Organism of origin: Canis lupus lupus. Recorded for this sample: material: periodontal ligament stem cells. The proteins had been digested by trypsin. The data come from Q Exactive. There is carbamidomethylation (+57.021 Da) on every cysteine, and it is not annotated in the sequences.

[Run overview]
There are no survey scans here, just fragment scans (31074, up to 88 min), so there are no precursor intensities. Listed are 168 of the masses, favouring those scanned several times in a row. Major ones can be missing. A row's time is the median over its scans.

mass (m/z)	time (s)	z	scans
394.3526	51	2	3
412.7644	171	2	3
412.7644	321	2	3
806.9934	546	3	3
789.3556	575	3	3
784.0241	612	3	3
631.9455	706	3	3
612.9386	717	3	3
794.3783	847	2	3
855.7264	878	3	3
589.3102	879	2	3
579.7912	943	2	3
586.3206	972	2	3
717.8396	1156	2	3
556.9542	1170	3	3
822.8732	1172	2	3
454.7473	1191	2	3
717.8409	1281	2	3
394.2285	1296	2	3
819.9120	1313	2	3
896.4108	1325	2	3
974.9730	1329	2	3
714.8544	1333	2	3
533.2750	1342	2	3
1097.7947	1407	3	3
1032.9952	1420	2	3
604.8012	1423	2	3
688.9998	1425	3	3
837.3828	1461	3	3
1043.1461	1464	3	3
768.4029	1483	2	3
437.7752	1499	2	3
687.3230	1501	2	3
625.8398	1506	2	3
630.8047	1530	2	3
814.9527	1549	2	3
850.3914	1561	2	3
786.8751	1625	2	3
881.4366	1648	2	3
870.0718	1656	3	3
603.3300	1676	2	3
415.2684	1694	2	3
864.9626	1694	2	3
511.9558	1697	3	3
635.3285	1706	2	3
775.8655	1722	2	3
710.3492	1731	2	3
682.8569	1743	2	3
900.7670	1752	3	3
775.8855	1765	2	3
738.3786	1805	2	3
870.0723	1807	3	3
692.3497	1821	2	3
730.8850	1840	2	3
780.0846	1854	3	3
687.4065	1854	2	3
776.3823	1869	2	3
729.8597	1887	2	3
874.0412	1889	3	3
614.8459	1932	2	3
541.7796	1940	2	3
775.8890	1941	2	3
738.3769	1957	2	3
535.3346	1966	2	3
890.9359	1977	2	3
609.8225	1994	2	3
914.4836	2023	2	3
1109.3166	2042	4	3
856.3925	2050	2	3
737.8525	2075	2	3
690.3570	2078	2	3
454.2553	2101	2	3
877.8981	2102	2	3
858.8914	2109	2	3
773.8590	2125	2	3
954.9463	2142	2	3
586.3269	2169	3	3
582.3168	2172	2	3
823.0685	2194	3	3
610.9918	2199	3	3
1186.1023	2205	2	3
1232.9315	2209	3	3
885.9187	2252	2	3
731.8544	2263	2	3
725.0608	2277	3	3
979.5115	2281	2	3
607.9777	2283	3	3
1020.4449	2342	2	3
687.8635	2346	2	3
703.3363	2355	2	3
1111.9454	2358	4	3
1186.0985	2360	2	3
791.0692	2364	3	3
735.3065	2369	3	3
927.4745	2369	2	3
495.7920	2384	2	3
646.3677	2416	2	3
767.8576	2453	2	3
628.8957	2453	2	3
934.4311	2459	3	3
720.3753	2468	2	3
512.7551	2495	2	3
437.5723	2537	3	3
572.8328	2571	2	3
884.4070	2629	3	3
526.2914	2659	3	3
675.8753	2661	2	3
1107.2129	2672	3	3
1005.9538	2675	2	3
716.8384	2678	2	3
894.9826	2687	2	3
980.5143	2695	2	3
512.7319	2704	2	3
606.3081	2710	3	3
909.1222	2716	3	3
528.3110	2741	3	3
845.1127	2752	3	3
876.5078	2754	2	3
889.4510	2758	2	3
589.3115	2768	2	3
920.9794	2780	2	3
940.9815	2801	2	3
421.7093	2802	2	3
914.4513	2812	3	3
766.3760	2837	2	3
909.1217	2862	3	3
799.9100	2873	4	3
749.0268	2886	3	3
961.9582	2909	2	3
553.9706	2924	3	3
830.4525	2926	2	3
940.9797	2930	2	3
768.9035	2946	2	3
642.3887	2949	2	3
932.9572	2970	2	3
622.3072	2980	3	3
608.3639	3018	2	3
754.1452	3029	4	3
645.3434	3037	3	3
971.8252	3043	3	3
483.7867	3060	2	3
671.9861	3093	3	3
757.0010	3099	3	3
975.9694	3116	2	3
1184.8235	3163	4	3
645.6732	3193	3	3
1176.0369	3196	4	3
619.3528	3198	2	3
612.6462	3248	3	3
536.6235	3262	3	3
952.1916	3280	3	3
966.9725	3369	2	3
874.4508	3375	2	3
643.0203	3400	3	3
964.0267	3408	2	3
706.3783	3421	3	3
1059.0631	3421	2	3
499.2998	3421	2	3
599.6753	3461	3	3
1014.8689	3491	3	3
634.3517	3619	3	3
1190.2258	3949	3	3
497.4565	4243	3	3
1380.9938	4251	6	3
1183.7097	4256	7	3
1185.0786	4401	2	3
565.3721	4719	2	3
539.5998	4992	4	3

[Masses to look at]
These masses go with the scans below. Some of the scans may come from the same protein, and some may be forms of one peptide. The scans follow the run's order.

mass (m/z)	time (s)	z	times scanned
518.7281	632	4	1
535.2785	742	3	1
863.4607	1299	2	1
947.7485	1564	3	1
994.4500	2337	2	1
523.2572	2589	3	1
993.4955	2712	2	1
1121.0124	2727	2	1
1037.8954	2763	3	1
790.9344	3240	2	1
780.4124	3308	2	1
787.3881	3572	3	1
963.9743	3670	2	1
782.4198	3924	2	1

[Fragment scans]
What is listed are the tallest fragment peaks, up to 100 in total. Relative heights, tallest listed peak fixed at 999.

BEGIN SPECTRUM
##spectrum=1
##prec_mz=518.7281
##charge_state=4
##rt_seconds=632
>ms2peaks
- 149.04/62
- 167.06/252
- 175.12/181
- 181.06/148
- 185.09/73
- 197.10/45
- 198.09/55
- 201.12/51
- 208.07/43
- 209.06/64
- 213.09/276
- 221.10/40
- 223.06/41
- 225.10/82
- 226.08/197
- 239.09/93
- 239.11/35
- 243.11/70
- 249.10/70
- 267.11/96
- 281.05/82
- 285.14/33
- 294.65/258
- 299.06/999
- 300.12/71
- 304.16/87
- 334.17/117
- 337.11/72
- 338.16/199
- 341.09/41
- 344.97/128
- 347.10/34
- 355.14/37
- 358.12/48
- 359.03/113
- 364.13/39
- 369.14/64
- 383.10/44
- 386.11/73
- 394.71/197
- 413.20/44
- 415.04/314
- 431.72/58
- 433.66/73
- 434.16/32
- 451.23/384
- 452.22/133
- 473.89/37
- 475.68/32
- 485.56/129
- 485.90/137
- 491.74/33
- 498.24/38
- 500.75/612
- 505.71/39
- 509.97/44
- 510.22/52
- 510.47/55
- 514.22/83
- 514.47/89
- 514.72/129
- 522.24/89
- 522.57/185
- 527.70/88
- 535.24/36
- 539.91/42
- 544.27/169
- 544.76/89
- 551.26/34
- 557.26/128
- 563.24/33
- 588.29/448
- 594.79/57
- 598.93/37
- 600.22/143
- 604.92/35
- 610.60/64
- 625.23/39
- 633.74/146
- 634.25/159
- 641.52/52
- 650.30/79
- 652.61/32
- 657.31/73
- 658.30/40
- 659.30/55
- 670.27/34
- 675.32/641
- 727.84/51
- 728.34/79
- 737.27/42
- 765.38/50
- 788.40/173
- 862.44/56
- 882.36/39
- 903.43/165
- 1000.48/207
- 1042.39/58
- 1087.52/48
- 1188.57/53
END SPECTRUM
ID: QNCSQHETSPDISHFER (confidence 99%)
Protein: Interleukin-6 receptor subunit beta (IL6ST, A0A8C0PRK7)
Marked peaks: 675.32 y_5, 500.75 y_8(2+), 588.29 y_4, 451.23 y_3, 213.09 internal PD, 294.65 y_4(2+), 1000.48 y_8, 338.16 y_5(2+), 226.08 b_2-17, 394.71 y_6(2+), 175.12 y_1, 788.40 y_6, 544.27 y_9(2+), 903.43 y_7, 634.25 b_11-18(2+) 13C, 633.74 b_11-18(2+), 600.22 b_5-18, 485.90 y_12(3+) 13C, 452.22 y_7(2+), 514.72 prec-17(4+) 13C, 485.56 y_12(3+), 557.26 y_14(3+), 334.17 y_8(3+), 267.11 internal HE, 514.47 prec-17(4+), 527.70 b_9-18(2+), 304.16 y_2, 514.22 prec-18(4+), 225.10 b_2-18, 728.34 y_12(2+) 13C, 650.30 y_11-18(2+), 386.11 b_3-17, 657.31 y_5-18, 185.09 internal SP, 433.66 b_7-18(2+), 300.12 internal SPD, 243.11 b_2, 249.10 internal HE-18, 369.14 b_6-18(2+), 610.60 y_15(3+), 594.79 y_10(2+), 659.30 y_11(2+), 1188.57 y_10, 727.84 y_12(2+), 201.12 internal IS, 1087.52 y_9, 413.20 internal SPDI, 239.11 internal HE-28, 285.14 internal HF, 491.74 y_8-18(2+), 434.16 b_7-17(2+)

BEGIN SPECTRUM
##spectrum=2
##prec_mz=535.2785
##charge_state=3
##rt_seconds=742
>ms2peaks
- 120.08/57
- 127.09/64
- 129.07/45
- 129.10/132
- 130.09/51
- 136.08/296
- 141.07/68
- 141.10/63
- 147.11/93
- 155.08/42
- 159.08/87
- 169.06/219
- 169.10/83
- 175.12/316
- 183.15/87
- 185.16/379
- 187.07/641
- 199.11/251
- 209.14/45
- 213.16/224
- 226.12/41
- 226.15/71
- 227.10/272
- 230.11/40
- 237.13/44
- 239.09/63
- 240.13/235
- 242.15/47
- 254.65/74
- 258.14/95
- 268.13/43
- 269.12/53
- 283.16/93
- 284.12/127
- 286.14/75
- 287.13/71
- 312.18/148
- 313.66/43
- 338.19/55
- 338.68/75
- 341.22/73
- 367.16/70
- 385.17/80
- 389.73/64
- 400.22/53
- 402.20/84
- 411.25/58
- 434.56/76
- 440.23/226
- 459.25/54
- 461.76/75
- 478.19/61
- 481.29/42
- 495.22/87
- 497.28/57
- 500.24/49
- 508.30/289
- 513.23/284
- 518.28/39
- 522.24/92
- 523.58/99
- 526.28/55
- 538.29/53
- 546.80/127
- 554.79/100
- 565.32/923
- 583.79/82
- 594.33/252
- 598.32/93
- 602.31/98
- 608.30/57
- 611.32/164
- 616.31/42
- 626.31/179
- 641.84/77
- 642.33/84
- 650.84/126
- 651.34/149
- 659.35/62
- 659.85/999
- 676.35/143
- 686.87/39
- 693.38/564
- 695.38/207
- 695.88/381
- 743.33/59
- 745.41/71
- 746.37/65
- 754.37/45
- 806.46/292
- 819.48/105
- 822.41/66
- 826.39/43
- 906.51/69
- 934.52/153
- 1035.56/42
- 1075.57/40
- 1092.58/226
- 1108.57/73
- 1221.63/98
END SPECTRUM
ID: EGVPEGTQLQGPVHR (confidence 99%)
Protein: Y-box binding protein 3 (YBX3, A0A8C0SC21)
Marked peaks: 659.85 y_12(2+), 565.32 y_5, 187.07 b_2, 693.38 y_6, 175.12 y_1, 806.46 y_7, 508.30 y_4, 513.23 internal PEGTQ, 227.10 internal PE, 199.11 internal PE-28, 1092.58 y_10, 440.23 y_12(3+), 169.06 b_2-18, 626.31 internal PEGTQL, 611.32 y_11(2+), 934.52 y_8, 651.34 y_12-18(2+) 13C, 312.18 y_2, 676.35 y_6-17, 284.12 internal PEG, 546.80 y_10(2+), 650.84 y_12-18(2+), 1221.63 y_11, 602.31 y_11-18(2+), 258.14 a_3, 283.16 y_5(2+), 159.08 a_2, 385.17 internal PEGT, 338.68 y_6-17(2+), 286.14 b_3, 254.65 y_4(2+), 287.13 internal GTQ, 127.09 internal GP-28, 411.25 y_3, 459.25 y_8-17(2+), 269.12 internal GTQ-18, 538.29 y_10-17(2+), 242.15 internal QL, 209.14 internal VH-28, 237.13 internal VH, 268.13 b_3-18, 1035.56 y_9, 155.08 internal GP, 1075.57 y_10-17, 230.11 internal TQ, 518.28 y_9(2+)
Further peaks fit a co-eluting peptide: IVAPISDSPKPPPQR/3 at m/z 534.64, with 213.16 b_2, 497.28 y_4, 594.33 y_5, 819.48 y_7, 906.51 y_8, 1108.57 y_10

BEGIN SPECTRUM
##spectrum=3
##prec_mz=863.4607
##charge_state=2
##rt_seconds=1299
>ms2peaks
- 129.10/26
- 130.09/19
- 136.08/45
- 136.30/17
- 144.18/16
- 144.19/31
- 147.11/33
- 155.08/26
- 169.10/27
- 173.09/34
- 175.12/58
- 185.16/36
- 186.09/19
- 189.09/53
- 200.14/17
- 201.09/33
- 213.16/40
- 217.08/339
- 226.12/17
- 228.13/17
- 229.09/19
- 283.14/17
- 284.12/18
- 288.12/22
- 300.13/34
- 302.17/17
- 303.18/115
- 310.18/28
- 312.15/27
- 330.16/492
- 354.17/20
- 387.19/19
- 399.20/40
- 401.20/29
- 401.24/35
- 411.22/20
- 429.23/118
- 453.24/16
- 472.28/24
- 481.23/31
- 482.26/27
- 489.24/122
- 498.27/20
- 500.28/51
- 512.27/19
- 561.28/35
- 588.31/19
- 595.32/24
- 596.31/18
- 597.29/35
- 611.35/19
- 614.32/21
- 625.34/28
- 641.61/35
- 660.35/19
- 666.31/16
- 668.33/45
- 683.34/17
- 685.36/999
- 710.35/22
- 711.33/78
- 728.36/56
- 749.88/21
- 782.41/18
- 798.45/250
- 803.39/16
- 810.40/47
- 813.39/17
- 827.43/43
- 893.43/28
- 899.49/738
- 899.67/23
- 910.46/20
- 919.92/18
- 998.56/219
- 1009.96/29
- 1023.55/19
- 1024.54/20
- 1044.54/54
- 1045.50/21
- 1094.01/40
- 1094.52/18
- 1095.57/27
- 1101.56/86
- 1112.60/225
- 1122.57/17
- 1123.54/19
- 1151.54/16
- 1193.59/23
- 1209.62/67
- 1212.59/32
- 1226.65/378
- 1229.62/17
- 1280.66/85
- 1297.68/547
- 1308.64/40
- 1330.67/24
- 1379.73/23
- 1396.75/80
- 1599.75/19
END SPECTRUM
ID: SELVANNVTLPVGEQR (confidence 99%)
Protein: Thymopoietin (TMPO, A0A8C0RZW8)
Marked peaks: 685.36 y_6, 899.49 y_8, 1297.68 y_12, 330.16 b_3, 1226.65 y_11, 217.08 b_2, 798.45 y_7, 1112.60 y_10, 998.56 y_9, 489.24 y_4, 429.23 b_4, 303.18 y_2, 1280.66 y_12-17, 1396.75 y_13, 711.33 b_7-17, 1209.62 y_11-17, 175.12 y_1, 728.36 b_7, 189.09 a_2, 500.28 b_5, 810.40 b_8-17, 668.33 y_6-17, 827.43 b_8, 399.20 internal VANN, 213.16 internal LV, 185.16 internal LV-28, 401.24 a_4, 597.29 b_6-17, 300.13 internal ANN, 482.26 b_5-18, 312.15 b_3-18, 1095.57 y_10-17, 472.28 a_5, 1379.73 y_13-17, 710.35 b_7-18, 614.32 b_6, 411.22 b_4-18, 910.46 b_9-18, 1023.55 b_10-18, 186.09 internal AN, 229.09 internal NN, 588.31 y_5, 302.17 a_3

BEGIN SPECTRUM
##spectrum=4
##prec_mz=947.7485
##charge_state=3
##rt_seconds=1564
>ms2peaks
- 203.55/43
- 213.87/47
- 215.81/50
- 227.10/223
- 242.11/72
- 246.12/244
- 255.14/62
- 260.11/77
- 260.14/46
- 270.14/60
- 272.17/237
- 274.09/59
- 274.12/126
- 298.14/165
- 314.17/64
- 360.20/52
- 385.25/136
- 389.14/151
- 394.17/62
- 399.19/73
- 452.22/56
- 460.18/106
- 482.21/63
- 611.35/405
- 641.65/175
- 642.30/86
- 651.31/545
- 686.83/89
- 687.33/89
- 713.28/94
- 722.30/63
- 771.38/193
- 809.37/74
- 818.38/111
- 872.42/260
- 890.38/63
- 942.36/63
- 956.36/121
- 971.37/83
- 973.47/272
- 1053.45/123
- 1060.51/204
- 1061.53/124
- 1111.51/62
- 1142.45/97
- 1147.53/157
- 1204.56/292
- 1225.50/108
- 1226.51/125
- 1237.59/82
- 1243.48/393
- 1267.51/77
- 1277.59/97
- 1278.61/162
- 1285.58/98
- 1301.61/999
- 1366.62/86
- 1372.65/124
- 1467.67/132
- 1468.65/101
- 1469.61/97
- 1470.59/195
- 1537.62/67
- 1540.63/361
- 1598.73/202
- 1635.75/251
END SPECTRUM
ID: SWDAACAGHWTPEAPGSSTTCPELPR (confidence 99%)
Protein: Nucleolar protein 3 (NOL3, A0A8I3NEH9)
Marked peaks: 1301.61 y_12, 651.31 y_12(2+), 611.35 y_5, 1243.48 b_11, 1540.63 b_14, 1204.56 y_11, 973.47 y_8, 872.42 y_7, 246.12 a_2, 272.17 y_2, 227.10 internal PE, 1060.51 y_9, 1598.73 y_15, 771.38 y_6, 298.14 internal PEA, 1147.53 y_10, 389.14 b_3, 385.25 y_3, 274.12 b_2, 1226.51 b_11-18 13C, 1372.65 y_13, 956.36 b_9, 1225.50 b_11-18, 460.18 b_4, 1142.45 b_10, 1469.61 b_13, 687.33 y_13(2+) 13C, 686.83 y_13(2+), 642.30 y_12-18(2+), 399.19 internal TPEA, 242.11 internal PGS, 482.21 internal GHWT, 255.14 y_2-17

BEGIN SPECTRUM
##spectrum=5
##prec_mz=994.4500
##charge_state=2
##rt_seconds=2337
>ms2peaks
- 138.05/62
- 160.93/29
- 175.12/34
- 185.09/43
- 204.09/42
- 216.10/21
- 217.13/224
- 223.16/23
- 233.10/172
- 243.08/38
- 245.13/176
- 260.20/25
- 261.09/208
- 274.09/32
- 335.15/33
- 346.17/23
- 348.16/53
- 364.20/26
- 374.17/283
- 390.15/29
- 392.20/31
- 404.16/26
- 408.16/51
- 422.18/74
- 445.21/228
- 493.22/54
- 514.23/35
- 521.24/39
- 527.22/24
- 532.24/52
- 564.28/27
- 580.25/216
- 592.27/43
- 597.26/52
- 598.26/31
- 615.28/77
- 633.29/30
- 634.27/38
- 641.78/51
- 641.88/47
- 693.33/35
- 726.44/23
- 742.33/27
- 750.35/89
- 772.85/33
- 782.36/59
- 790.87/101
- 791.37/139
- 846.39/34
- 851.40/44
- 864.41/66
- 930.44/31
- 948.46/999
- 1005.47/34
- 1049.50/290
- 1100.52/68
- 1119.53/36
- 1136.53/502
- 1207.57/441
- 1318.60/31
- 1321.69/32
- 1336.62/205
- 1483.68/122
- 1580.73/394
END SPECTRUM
ID: EMFPFEASTPTGISASCR (confidence 99%)
Protein: Thymopoietin (TMPO, A0A8C0RZW8)
Marked peaks: 948.46 y_9, 1136.53 y_11, 1207.57 y_12, 1580.73 y_15, 1049.50 y_10, 374.17 internal PFE, 445.21 internal PFEA, 217.13 internal FP-28, 580.25 y_5, 261.09 b_2, 1336.62 y_13, 245.13 internal FP, 233.10 a_2, 791.37 y_15(2+) 13C, 1483.68 y_14, 790.87 y_15(2+), 750.35 y_7, 422.18 y_3, 864.41 y_16(2+), 782.36 y_15-17(2+), 493.22 y_4, 532.24 internal PFEAS, 408.16 b_3, 851.40 y_8, 521.24 internal FPFE, 243.08 b_2-18, 634.27 b_5-18, 693.33 y_6, 175.12 y_1, 335.15 y_2, 930.44 y_9-18, 392.20 internal FPF, 1318.60 y_13-18, 633.29 internal PFEAST, 390.15 b_3-18

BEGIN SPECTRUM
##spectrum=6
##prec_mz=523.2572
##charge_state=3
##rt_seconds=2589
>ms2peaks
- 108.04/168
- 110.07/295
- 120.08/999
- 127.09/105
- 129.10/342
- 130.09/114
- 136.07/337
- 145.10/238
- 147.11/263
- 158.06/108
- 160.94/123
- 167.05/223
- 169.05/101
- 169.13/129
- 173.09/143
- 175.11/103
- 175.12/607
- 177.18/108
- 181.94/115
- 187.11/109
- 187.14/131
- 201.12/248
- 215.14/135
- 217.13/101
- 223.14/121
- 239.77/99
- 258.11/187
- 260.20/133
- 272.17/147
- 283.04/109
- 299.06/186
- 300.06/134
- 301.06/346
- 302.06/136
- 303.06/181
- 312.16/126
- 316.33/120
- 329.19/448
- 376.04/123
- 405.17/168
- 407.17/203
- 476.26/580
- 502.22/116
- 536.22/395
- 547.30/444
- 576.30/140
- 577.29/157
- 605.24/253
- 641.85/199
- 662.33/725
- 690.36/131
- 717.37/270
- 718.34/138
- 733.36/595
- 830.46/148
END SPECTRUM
ID: MFQEISVADAFGPR (confidence 99%)
Protein: Interleukin-6 receptor subunit beta (IL6ST, A0A8C0PRK7)
Marked peaks: 120.08 F immonium, 662.33 y_6, 175.12 y_1, 733.36 y_7, 476.26 y_4, 329.19 y_3, 547.30 y_5, 536.22 b_4, 201.12 internal IS, 407.17 b_3, 258.11 internal QE, 405.17 internal FQE, 272.17 y_2, 312.16 y_3-17, 187.11 internal SV

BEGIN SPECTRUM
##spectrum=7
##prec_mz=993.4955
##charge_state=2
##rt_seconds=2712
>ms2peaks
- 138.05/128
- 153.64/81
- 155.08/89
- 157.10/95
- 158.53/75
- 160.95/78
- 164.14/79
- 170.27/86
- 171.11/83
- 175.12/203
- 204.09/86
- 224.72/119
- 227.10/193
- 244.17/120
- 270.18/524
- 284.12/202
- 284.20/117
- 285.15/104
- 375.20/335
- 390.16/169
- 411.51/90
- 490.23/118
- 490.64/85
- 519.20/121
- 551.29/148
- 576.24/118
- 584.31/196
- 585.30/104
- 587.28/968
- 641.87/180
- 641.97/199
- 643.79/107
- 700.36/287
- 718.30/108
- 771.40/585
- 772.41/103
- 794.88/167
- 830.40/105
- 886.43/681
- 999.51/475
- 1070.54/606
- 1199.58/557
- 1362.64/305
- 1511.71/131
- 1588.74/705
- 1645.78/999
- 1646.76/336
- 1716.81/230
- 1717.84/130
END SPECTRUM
ID: GVLAGPEYEALDALPDAER (confidence 99%)
Protein: Nucleolar protein 3 (NOL3, A0A8I3NEH9)
Marked peaks: 1645.78 y_15, 587.28 y_5, 1588.74 y_14, 886.43 y_8, 1070.54 y_10, 771.40 y_7, 1199.58 y_11, 270.18 b_3, 999.51 y_9, 375.20 y_3, 1362.64 y_12, 700.36 y_6, 1716.81 y_16, 175.12 y_1, 284.12 internal GPE, 227.10 internal PE, 390.16 internal PEY, 794.88 y_14(2+), 519.20 internal PEYE, 490.23 y_4, 284.20 internal VLA, 157.10 b_2, 155.08 internal GP

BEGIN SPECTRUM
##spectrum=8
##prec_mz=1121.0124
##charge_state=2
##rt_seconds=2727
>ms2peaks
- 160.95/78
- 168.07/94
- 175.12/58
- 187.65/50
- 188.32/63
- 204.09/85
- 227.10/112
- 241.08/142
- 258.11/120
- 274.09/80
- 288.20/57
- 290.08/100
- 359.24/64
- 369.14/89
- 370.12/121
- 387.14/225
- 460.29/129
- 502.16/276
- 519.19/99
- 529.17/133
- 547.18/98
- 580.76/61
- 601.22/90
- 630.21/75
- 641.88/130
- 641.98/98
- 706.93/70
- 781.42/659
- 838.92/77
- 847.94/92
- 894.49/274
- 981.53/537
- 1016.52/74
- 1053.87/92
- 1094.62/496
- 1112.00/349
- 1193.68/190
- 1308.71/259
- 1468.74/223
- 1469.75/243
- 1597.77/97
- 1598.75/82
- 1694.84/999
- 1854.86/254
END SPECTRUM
ID: QEECPECDVLSLGTYTAIR (confidence 99%)
Protein: Alpha-1,6-mannosyl-glycoprotein 2-beta-N-acetylglucosaminyltransferase (MGAT2, A0A8C0RW58)
Marked peaks: 1694.84 y_15, 781.42 y_7, 981.53 y_9, 1094.62 y_10, 1112.00 prec-18(2+), 502.16 internal PECD, 894.49 y_8, 1308.71 y_12, 1854.86 y_16, 1469.75 y_13 13C, 1468.74 y_13, 1193.68 y_11, 241.08 b_2-17, 529.17 b_4-18, 460.29 y_4, 370.12 b_3-17, 258.11 b_2, 227.10 internal PE, 290.08 internal EC, 519.19 a_4, 547.18 b_4, 1597.77 y_14, 369.14 b_3-18, 838.92 y_15-18(2+), 359.24 y_3, 175.12 y_1, 288.20 y_2

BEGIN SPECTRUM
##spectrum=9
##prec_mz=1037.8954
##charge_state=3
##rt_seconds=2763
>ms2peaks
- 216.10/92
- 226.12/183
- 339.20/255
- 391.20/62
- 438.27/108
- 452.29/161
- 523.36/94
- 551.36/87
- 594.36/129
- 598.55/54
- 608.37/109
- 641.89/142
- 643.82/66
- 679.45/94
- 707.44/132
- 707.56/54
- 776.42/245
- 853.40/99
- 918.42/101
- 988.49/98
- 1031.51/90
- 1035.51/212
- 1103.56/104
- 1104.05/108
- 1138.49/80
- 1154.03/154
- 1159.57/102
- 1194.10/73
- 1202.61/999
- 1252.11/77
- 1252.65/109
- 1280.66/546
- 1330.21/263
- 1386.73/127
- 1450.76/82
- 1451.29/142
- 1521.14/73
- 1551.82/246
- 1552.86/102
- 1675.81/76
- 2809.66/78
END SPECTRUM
ID: LPQLVGVPTPLQGGSN[+0.9840]GAAAIEQPSGELRPR at M+1 (confidence 90%)
Protein: Beta-1,4-galactosyltransferase (B4GALT1, A0A8I3S1K5)
Marked peaks: 1202.61 y_24(2+), 1280.66 y_26(2+), 1330.21 y_27(2+), 339.20 b_3, 1551.82 y_15, 776.42 y_15(2+), 226.12 internal PQ, 452.29 b_4, 707.44 b_7, 594.36 internal PQLVGV, 1386.73 y_28(2+), 608.37 b_6, 438.27 internal PQLV, 1103.56 y_22(2+), 523.36 a_5, 679.45 a_7, 551.36 b_5, 1450.76 y_29(2+), 1194.10 y_24-17(2+)

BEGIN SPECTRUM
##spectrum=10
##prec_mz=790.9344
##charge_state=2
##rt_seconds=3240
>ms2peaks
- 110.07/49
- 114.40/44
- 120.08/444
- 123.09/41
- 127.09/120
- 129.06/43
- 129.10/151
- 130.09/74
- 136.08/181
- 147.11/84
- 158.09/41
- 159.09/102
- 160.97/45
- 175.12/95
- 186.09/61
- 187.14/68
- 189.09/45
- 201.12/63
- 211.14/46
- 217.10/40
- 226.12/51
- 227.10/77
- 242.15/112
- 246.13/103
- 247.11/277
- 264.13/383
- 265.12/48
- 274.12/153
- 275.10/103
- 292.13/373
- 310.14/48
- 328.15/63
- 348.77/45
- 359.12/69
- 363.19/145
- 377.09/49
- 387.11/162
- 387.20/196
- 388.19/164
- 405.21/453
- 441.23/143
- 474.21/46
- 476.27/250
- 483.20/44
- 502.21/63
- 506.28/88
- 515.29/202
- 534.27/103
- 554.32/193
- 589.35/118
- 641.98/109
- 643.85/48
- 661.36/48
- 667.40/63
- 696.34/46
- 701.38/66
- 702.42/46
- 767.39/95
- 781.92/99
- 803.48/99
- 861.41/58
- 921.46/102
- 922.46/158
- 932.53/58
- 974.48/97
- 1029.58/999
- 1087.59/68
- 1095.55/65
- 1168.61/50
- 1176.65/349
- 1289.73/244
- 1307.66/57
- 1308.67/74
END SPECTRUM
ID: QYLFPETLIISEK (confidence 99%)
Protein: Alpha-1,6-mannosyl-glycoprotein 2-beta-N-acetylglucosaminyltransferase (MGAT2, A0A8C0RW58)
Marked peaks: 1029.58 y_9, 405.21 b_3, 120.08 F immonium, 264.13 a_2, 292.13 b_2, 1176.65 y_10, 476.27 y_4, 1289.73 y_11, 515.29 y_9(2+), 387.20 b_3-18, 554.32 internal PETLI, 136.08 Y immonium, 388.19 b_3-17, 274.12 b_2-18, 129.10 y_1-18, 363.19 y_3, 441.23 internal PETL, 589.35 y_5, 534.27 b_4-18, 275.10 b_2-17, 803.48 y_7, 781.92 prec-18(2+), 147.11 y_1, 227.10 internal PE, 130.09 y_1-17, 1087.59 b_9-18, 201.12 internal IS, 667.40 internal PETLII, 328.15 internal PET, 861.41 b_7-18, 932.53 y_8, 310.14 internal PET-18

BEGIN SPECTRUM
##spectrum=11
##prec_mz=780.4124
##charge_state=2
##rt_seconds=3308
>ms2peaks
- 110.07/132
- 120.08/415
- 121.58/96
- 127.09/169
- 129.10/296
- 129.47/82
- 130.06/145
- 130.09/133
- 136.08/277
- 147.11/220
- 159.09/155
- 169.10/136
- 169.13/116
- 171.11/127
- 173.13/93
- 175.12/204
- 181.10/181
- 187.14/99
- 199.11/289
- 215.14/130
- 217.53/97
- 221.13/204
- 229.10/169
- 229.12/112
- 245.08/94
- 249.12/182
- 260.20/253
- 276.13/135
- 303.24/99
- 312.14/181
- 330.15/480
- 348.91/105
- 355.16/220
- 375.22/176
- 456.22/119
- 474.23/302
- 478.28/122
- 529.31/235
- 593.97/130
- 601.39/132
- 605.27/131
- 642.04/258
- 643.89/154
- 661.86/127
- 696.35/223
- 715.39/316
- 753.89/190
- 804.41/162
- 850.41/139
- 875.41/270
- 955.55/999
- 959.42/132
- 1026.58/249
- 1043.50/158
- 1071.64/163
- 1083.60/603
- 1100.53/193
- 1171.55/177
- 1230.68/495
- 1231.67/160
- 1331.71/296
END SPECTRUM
ID: MPTFGAPEQLLDLK (confidence 99%)
Protein: RING-type E3 ubiquitin transferase (TRIM25, A0A8C0MWK7)
Marked peaks: 955.55 y_8, 1083.60 y_10, 1230.68 y_11, 330.15 b_3, 120.08 F immonium, 474.23 internal PTFGA, 1331.71 y_12, 129.10 y_1-18, 199.11 internal PT, 260.20 y_2, 1026.58 y_9, 696.35 internal PEQLLD, 147.11 y_1, 355.16 internal PEQ, 221.13 internal TF-28, 249.12 internal TF, 312.14 b_3-18, 181.10 internal PT-18, 375.22 y_3, 229.10 b_2, 169.10 internal AP, 276.13 internal FGA, 130.09 y_1-17, 959.42 b_9, 601.39 y_5, 605.27 b_6, 171.11 internal PT-28, 478.28 y_8(2+), 229.12 internal LD

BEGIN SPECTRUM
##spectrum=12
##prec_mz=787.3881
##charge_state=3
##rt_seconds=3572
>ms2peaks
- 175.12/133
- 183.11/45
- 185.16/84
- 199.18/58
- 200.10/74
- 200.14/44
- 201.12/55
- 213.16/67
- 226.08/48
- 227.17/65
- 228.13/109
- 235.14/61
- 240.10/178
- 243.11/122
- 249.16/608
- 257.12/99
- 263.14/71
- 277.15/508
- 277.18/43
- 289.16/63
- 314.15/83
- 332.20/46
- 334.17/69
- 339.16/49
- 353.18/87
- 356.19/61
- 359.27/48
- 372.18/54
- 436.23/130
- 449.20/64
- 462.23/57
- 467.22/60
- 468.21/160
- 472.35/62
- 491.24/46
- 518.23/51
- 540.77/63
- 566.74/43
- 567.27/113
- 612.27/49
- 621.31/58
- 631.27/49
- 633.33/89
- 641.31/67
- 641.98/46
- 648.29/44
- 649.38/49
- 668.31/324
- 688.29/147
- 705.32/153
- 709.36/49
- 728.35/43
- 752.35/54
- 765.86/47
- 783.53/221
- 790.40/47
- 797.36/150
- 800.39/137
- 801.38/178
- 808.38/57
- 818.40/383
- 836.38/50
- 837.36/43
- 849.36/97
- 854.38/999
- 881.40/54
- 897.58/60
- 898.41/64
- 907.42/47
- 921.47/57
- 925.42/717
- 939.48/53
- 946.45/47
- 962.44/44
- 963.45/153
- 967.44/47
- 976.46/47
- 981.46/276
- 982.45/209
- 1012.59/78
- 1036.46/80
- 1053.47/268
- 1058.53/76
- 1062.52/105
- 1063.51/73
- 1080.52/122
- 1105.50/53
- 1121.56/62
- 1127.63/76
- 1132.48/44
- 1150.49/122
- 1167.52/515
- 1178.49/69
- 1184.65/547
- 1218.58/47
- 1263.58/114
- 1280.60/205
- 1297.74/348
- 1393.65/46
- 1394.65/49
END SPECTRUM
ID: QQLDYGIYVINQAGETMFNR (confidence 90%)
Protein: Beta-1,4-galactosyltransferase (B4GALT1, A0A8I3S1K5)
Marked peaks: 854.38 y_7, 925.42 y_8, 1167.52 y_10, 818.40 b_7, 668.31 y_5, 981.46 b_8, 1053.47 y_9, 1280.60 y_11, 240.10 b_2-17, 801.38 b_7-17, 468.21 b_4-17, 963.45 b_8-18, 705.32 b_6, 797.36 y_6, 688.29 b_6-17, 800.39 b_7-18, 175.12 y_1, 436.23 y_3, 243.11 internal NQ, 1150.49 y_10-17, 1263.58 y_11-17, 567.27 y_4, 228.13 internal IN, 1062.52 b_9-18, 257.12 b_2, 353.18 b_3-17, 185.16 internal VI-28, 314.15 internal NQA, 1036.46 y_9-17, 200.10 internal QA, 1063.51 b_9-17, 263.14 internal YV, 334.17 internal YGI, 213.16 internal VI, 449.20 internal LDYG, 289.16 y_2, 235.14 internal YV-28, 356.19 internal INQ, 467.22 b_4-18, 518.23 y_9-18(2+), 836.38 y_7-18, 631.27 b_5-17, 790.40 a_7, 200.14 internal IN-28, 648.29 b_5
Further peaks fit a co-eluting peptide: IYIGDDNPLTLIVK/2 at m/z 787.45, with 277.15 b_2, 359.27 y_3, 472.35 y_4, 783.53 y_7, 897.58 y_8, 1012.59 y_9, 1127.63 y_10, 1184.65 y_11

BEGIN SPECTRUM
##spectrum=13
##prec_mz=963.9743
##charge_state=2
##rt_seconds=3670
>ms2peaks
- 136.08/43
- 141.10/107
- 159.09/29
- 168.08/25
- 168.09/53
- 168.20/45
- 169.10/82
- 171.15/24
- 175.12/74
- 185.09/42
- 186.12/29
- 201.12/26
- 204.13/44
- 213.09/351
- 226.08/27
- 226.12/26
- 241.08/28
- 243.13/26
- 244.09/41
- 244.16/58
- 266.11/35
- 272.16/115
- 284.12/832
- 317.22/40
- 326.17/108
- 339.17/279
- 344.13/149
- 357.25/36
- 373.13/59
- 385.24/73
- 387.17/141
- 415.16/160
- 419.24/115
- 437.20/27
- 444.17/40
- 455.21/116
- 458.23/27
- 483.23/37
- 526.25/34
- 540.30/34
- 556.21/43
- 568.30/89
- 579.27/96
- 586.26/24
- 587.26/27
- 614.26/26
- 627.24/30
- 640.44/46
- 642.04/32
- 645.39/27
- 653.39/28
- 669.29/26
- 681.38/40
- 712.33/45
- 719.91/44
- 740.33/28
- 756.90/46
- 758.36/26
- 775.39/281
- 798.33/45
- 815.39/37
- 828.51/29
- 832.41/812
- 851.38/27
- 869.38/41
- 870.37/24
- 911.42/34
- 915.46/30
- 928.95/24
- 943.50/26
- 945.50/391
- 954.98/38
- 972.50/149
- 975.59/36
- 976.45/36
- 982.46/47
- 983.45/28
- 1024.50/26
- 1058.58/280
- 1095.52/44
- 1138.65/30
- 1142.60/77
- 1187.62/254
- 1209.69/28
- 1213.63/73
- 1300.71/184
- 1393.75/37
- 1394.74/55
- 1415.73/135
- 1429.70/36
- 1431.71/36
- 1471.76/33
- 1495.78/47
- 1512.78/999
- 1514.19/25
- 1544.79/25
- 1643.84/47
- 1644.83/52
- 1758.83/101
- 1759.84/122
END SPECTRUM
ID: APDMPDLELLGPVCPFR (confidence 99%)
Protein: Decorin (DCN, Q29393)
Marked peaks: 1512.78 y_13, 284.12 b_3, 832.41 y_7, 945.50 y_8, 213.09 internal PD, 775.39 y_6, 1058.58 y_9, 1187.62 y_10, 1300.71 y_11, 415.16 b_4, 344.13 internal PDM, 387.17 a_4, 1415.73 y_12, 1759.84 y_15 13C, 455.21 internal PDLE, 419.24 y_3, 326.17 internal PDL, 141.10 a_2, 1758.83 y_15, 579.27 y_4, 568.30 internal PDLEL, 169.10 b_2, 175.12 y_1, 1644.83 y_14 13C, 982.46 b_9, 1643.84 y_14, 1495.78 y_13-17, 756.90 y_13(2+), 712.33 a_7, 1095.52 b_10, 556.21 internal PDMPD, 185.09 internal PD-28, 869.38 b_8, 681.38 internal PDLELL, 954.98 prec-18(2+), 815.39 y_7-17, 266.11 b_3-18, 627.24 b_6, 740.33 b_7, 758.36 y_6-17, 669.29 internal PDMPDL, 243.13 internal LE

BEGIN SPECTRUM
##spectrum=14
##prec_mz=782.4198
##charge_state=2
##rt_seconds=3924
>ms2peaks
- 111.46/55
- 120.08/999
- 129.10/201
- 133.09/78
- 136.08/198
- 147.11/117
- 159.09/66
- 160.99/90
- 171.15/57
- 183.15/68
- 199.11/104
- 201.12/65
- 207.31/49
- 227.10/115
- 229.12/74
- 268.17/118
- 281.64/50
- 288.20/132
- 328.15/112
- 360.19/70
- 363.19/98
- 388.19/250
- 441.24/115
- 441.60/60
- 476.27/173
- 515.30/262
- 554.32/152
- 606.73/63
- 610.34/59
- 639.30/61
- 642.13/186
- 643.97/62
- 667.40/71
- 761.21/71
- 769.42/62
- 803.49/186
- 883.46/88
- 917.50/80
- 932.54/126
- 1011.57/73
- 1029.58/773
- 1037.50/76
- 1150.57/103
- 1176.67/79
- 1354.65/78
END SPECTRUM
Compared with scan 10, the neutral mass is about 17.03 Da lighter. Recurring here: that scan's y_1, y_3, y_4, y_7, y_8, y_9, y_9(2+) and y_10. Moved by the same mass: scan 10's b_3 to 388.19.
ID: [-17.0265]-QYLFPETLIISEK (confidence 99%)
Protein: Alpha-1,6-mannosyl-glycoprotein 2-beta-N-acetylglucosaminyltransferase (MGAT2, A0A8C0RW58)
Marked peaks: 120.08 F immonium, 1029.58 y_9, 515.30 y_9(2+), 388.19 b_3, 129.10 y_1-18, 136.08 Y immonium, 803.49 y_7, 476.27 y_4, 554.32 internal PETLI, 932.54 y_8, 147.11 y_1, 441.24 internal PETL, 227.10 internal PE, 328.15 internal PET, 199.11 internal PE-28, 363.19 y_3, 1176.67 y_10, 1011.57 y_9-18, 667.40 internal PETLII, 360.19 a_3, 201.12 internal IS

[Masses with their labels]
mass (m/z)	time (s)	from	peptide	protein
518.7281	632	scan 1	QNCSQHETSPDISHFER	IL6ST
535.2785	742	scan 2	EGVPEGTQLQGPVHR	YBX3
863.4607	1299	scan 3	SELVANNVTLPVGEQR	TMPO
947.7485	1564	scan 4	SWDAACAGHWTPEAPGSSTTCPELPR	NOL3
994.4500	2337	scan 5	EMFPFEASTPTGISASCR	TMPO
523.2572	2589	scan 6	MFQEISVADAFGPR	IL6ST
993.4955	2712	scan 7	GVLAGPEYEALDALPDAER	NOL3
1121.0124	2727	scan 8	QEECPECDVLSLGTYTAIR	MGAT2
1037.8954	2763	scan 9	LPQLVGVPTPLQGGSN[+0.9840]GAAAIEQPSGELRPR at M+1	B4GALT1
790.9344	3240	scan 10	QYLFPETLIISEK	MGAT2
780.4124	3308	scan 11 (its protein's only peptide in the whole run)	MPTFGAPEQLLDLK	TRIM25 (rests on one peptide)
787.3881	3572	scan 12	QQLDYGIYVINQAGETMFNR	B4GALT1
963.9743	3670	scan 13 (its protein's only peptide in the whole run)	APDMPDLELLGPVCPFR	DCN (rests on one peptide)
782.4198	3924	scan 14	[-17.0265]-QYLFPETLIISEK	MGAT2

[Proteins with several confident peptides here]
- Scans 1 and 6: 2 peptides of Interleukin-6 receptor subunit beta (IL6ST, A0A8C0PRK7). These scans cover residues 854-870 and 903-916 of its 954 residues.
- Scans 3 and 5: 2 peptides of Thymopoietin (TMPO, A0A8C0RZW8). These scans cover residues 320-335 and 649-666 of its 756 residues.
- Scans 4 and 7: 2 peptides of Nucleolar protein 3 (NOL3, A0A8I3NEH9). These scans cover residues 38-56 and 104-129 of its 204 residues.
- Scans 8, 10 and 14: 2 peptides of Alpha-1,6-mannosyl-glycoprotein 2-beta-N-acetylglucosaminyltransferase (MGAT2, A0A8C0RW58). These scans cover residues 280-298 and 404-416 of its 446 residues.
- Scans 9 and 12: 2 peptides of Beta-1,4-galactosyltransferase (B4GALT1, A0A8I3S1K5). These scans cover residues 50-80 and 207-226 of its 432 residues.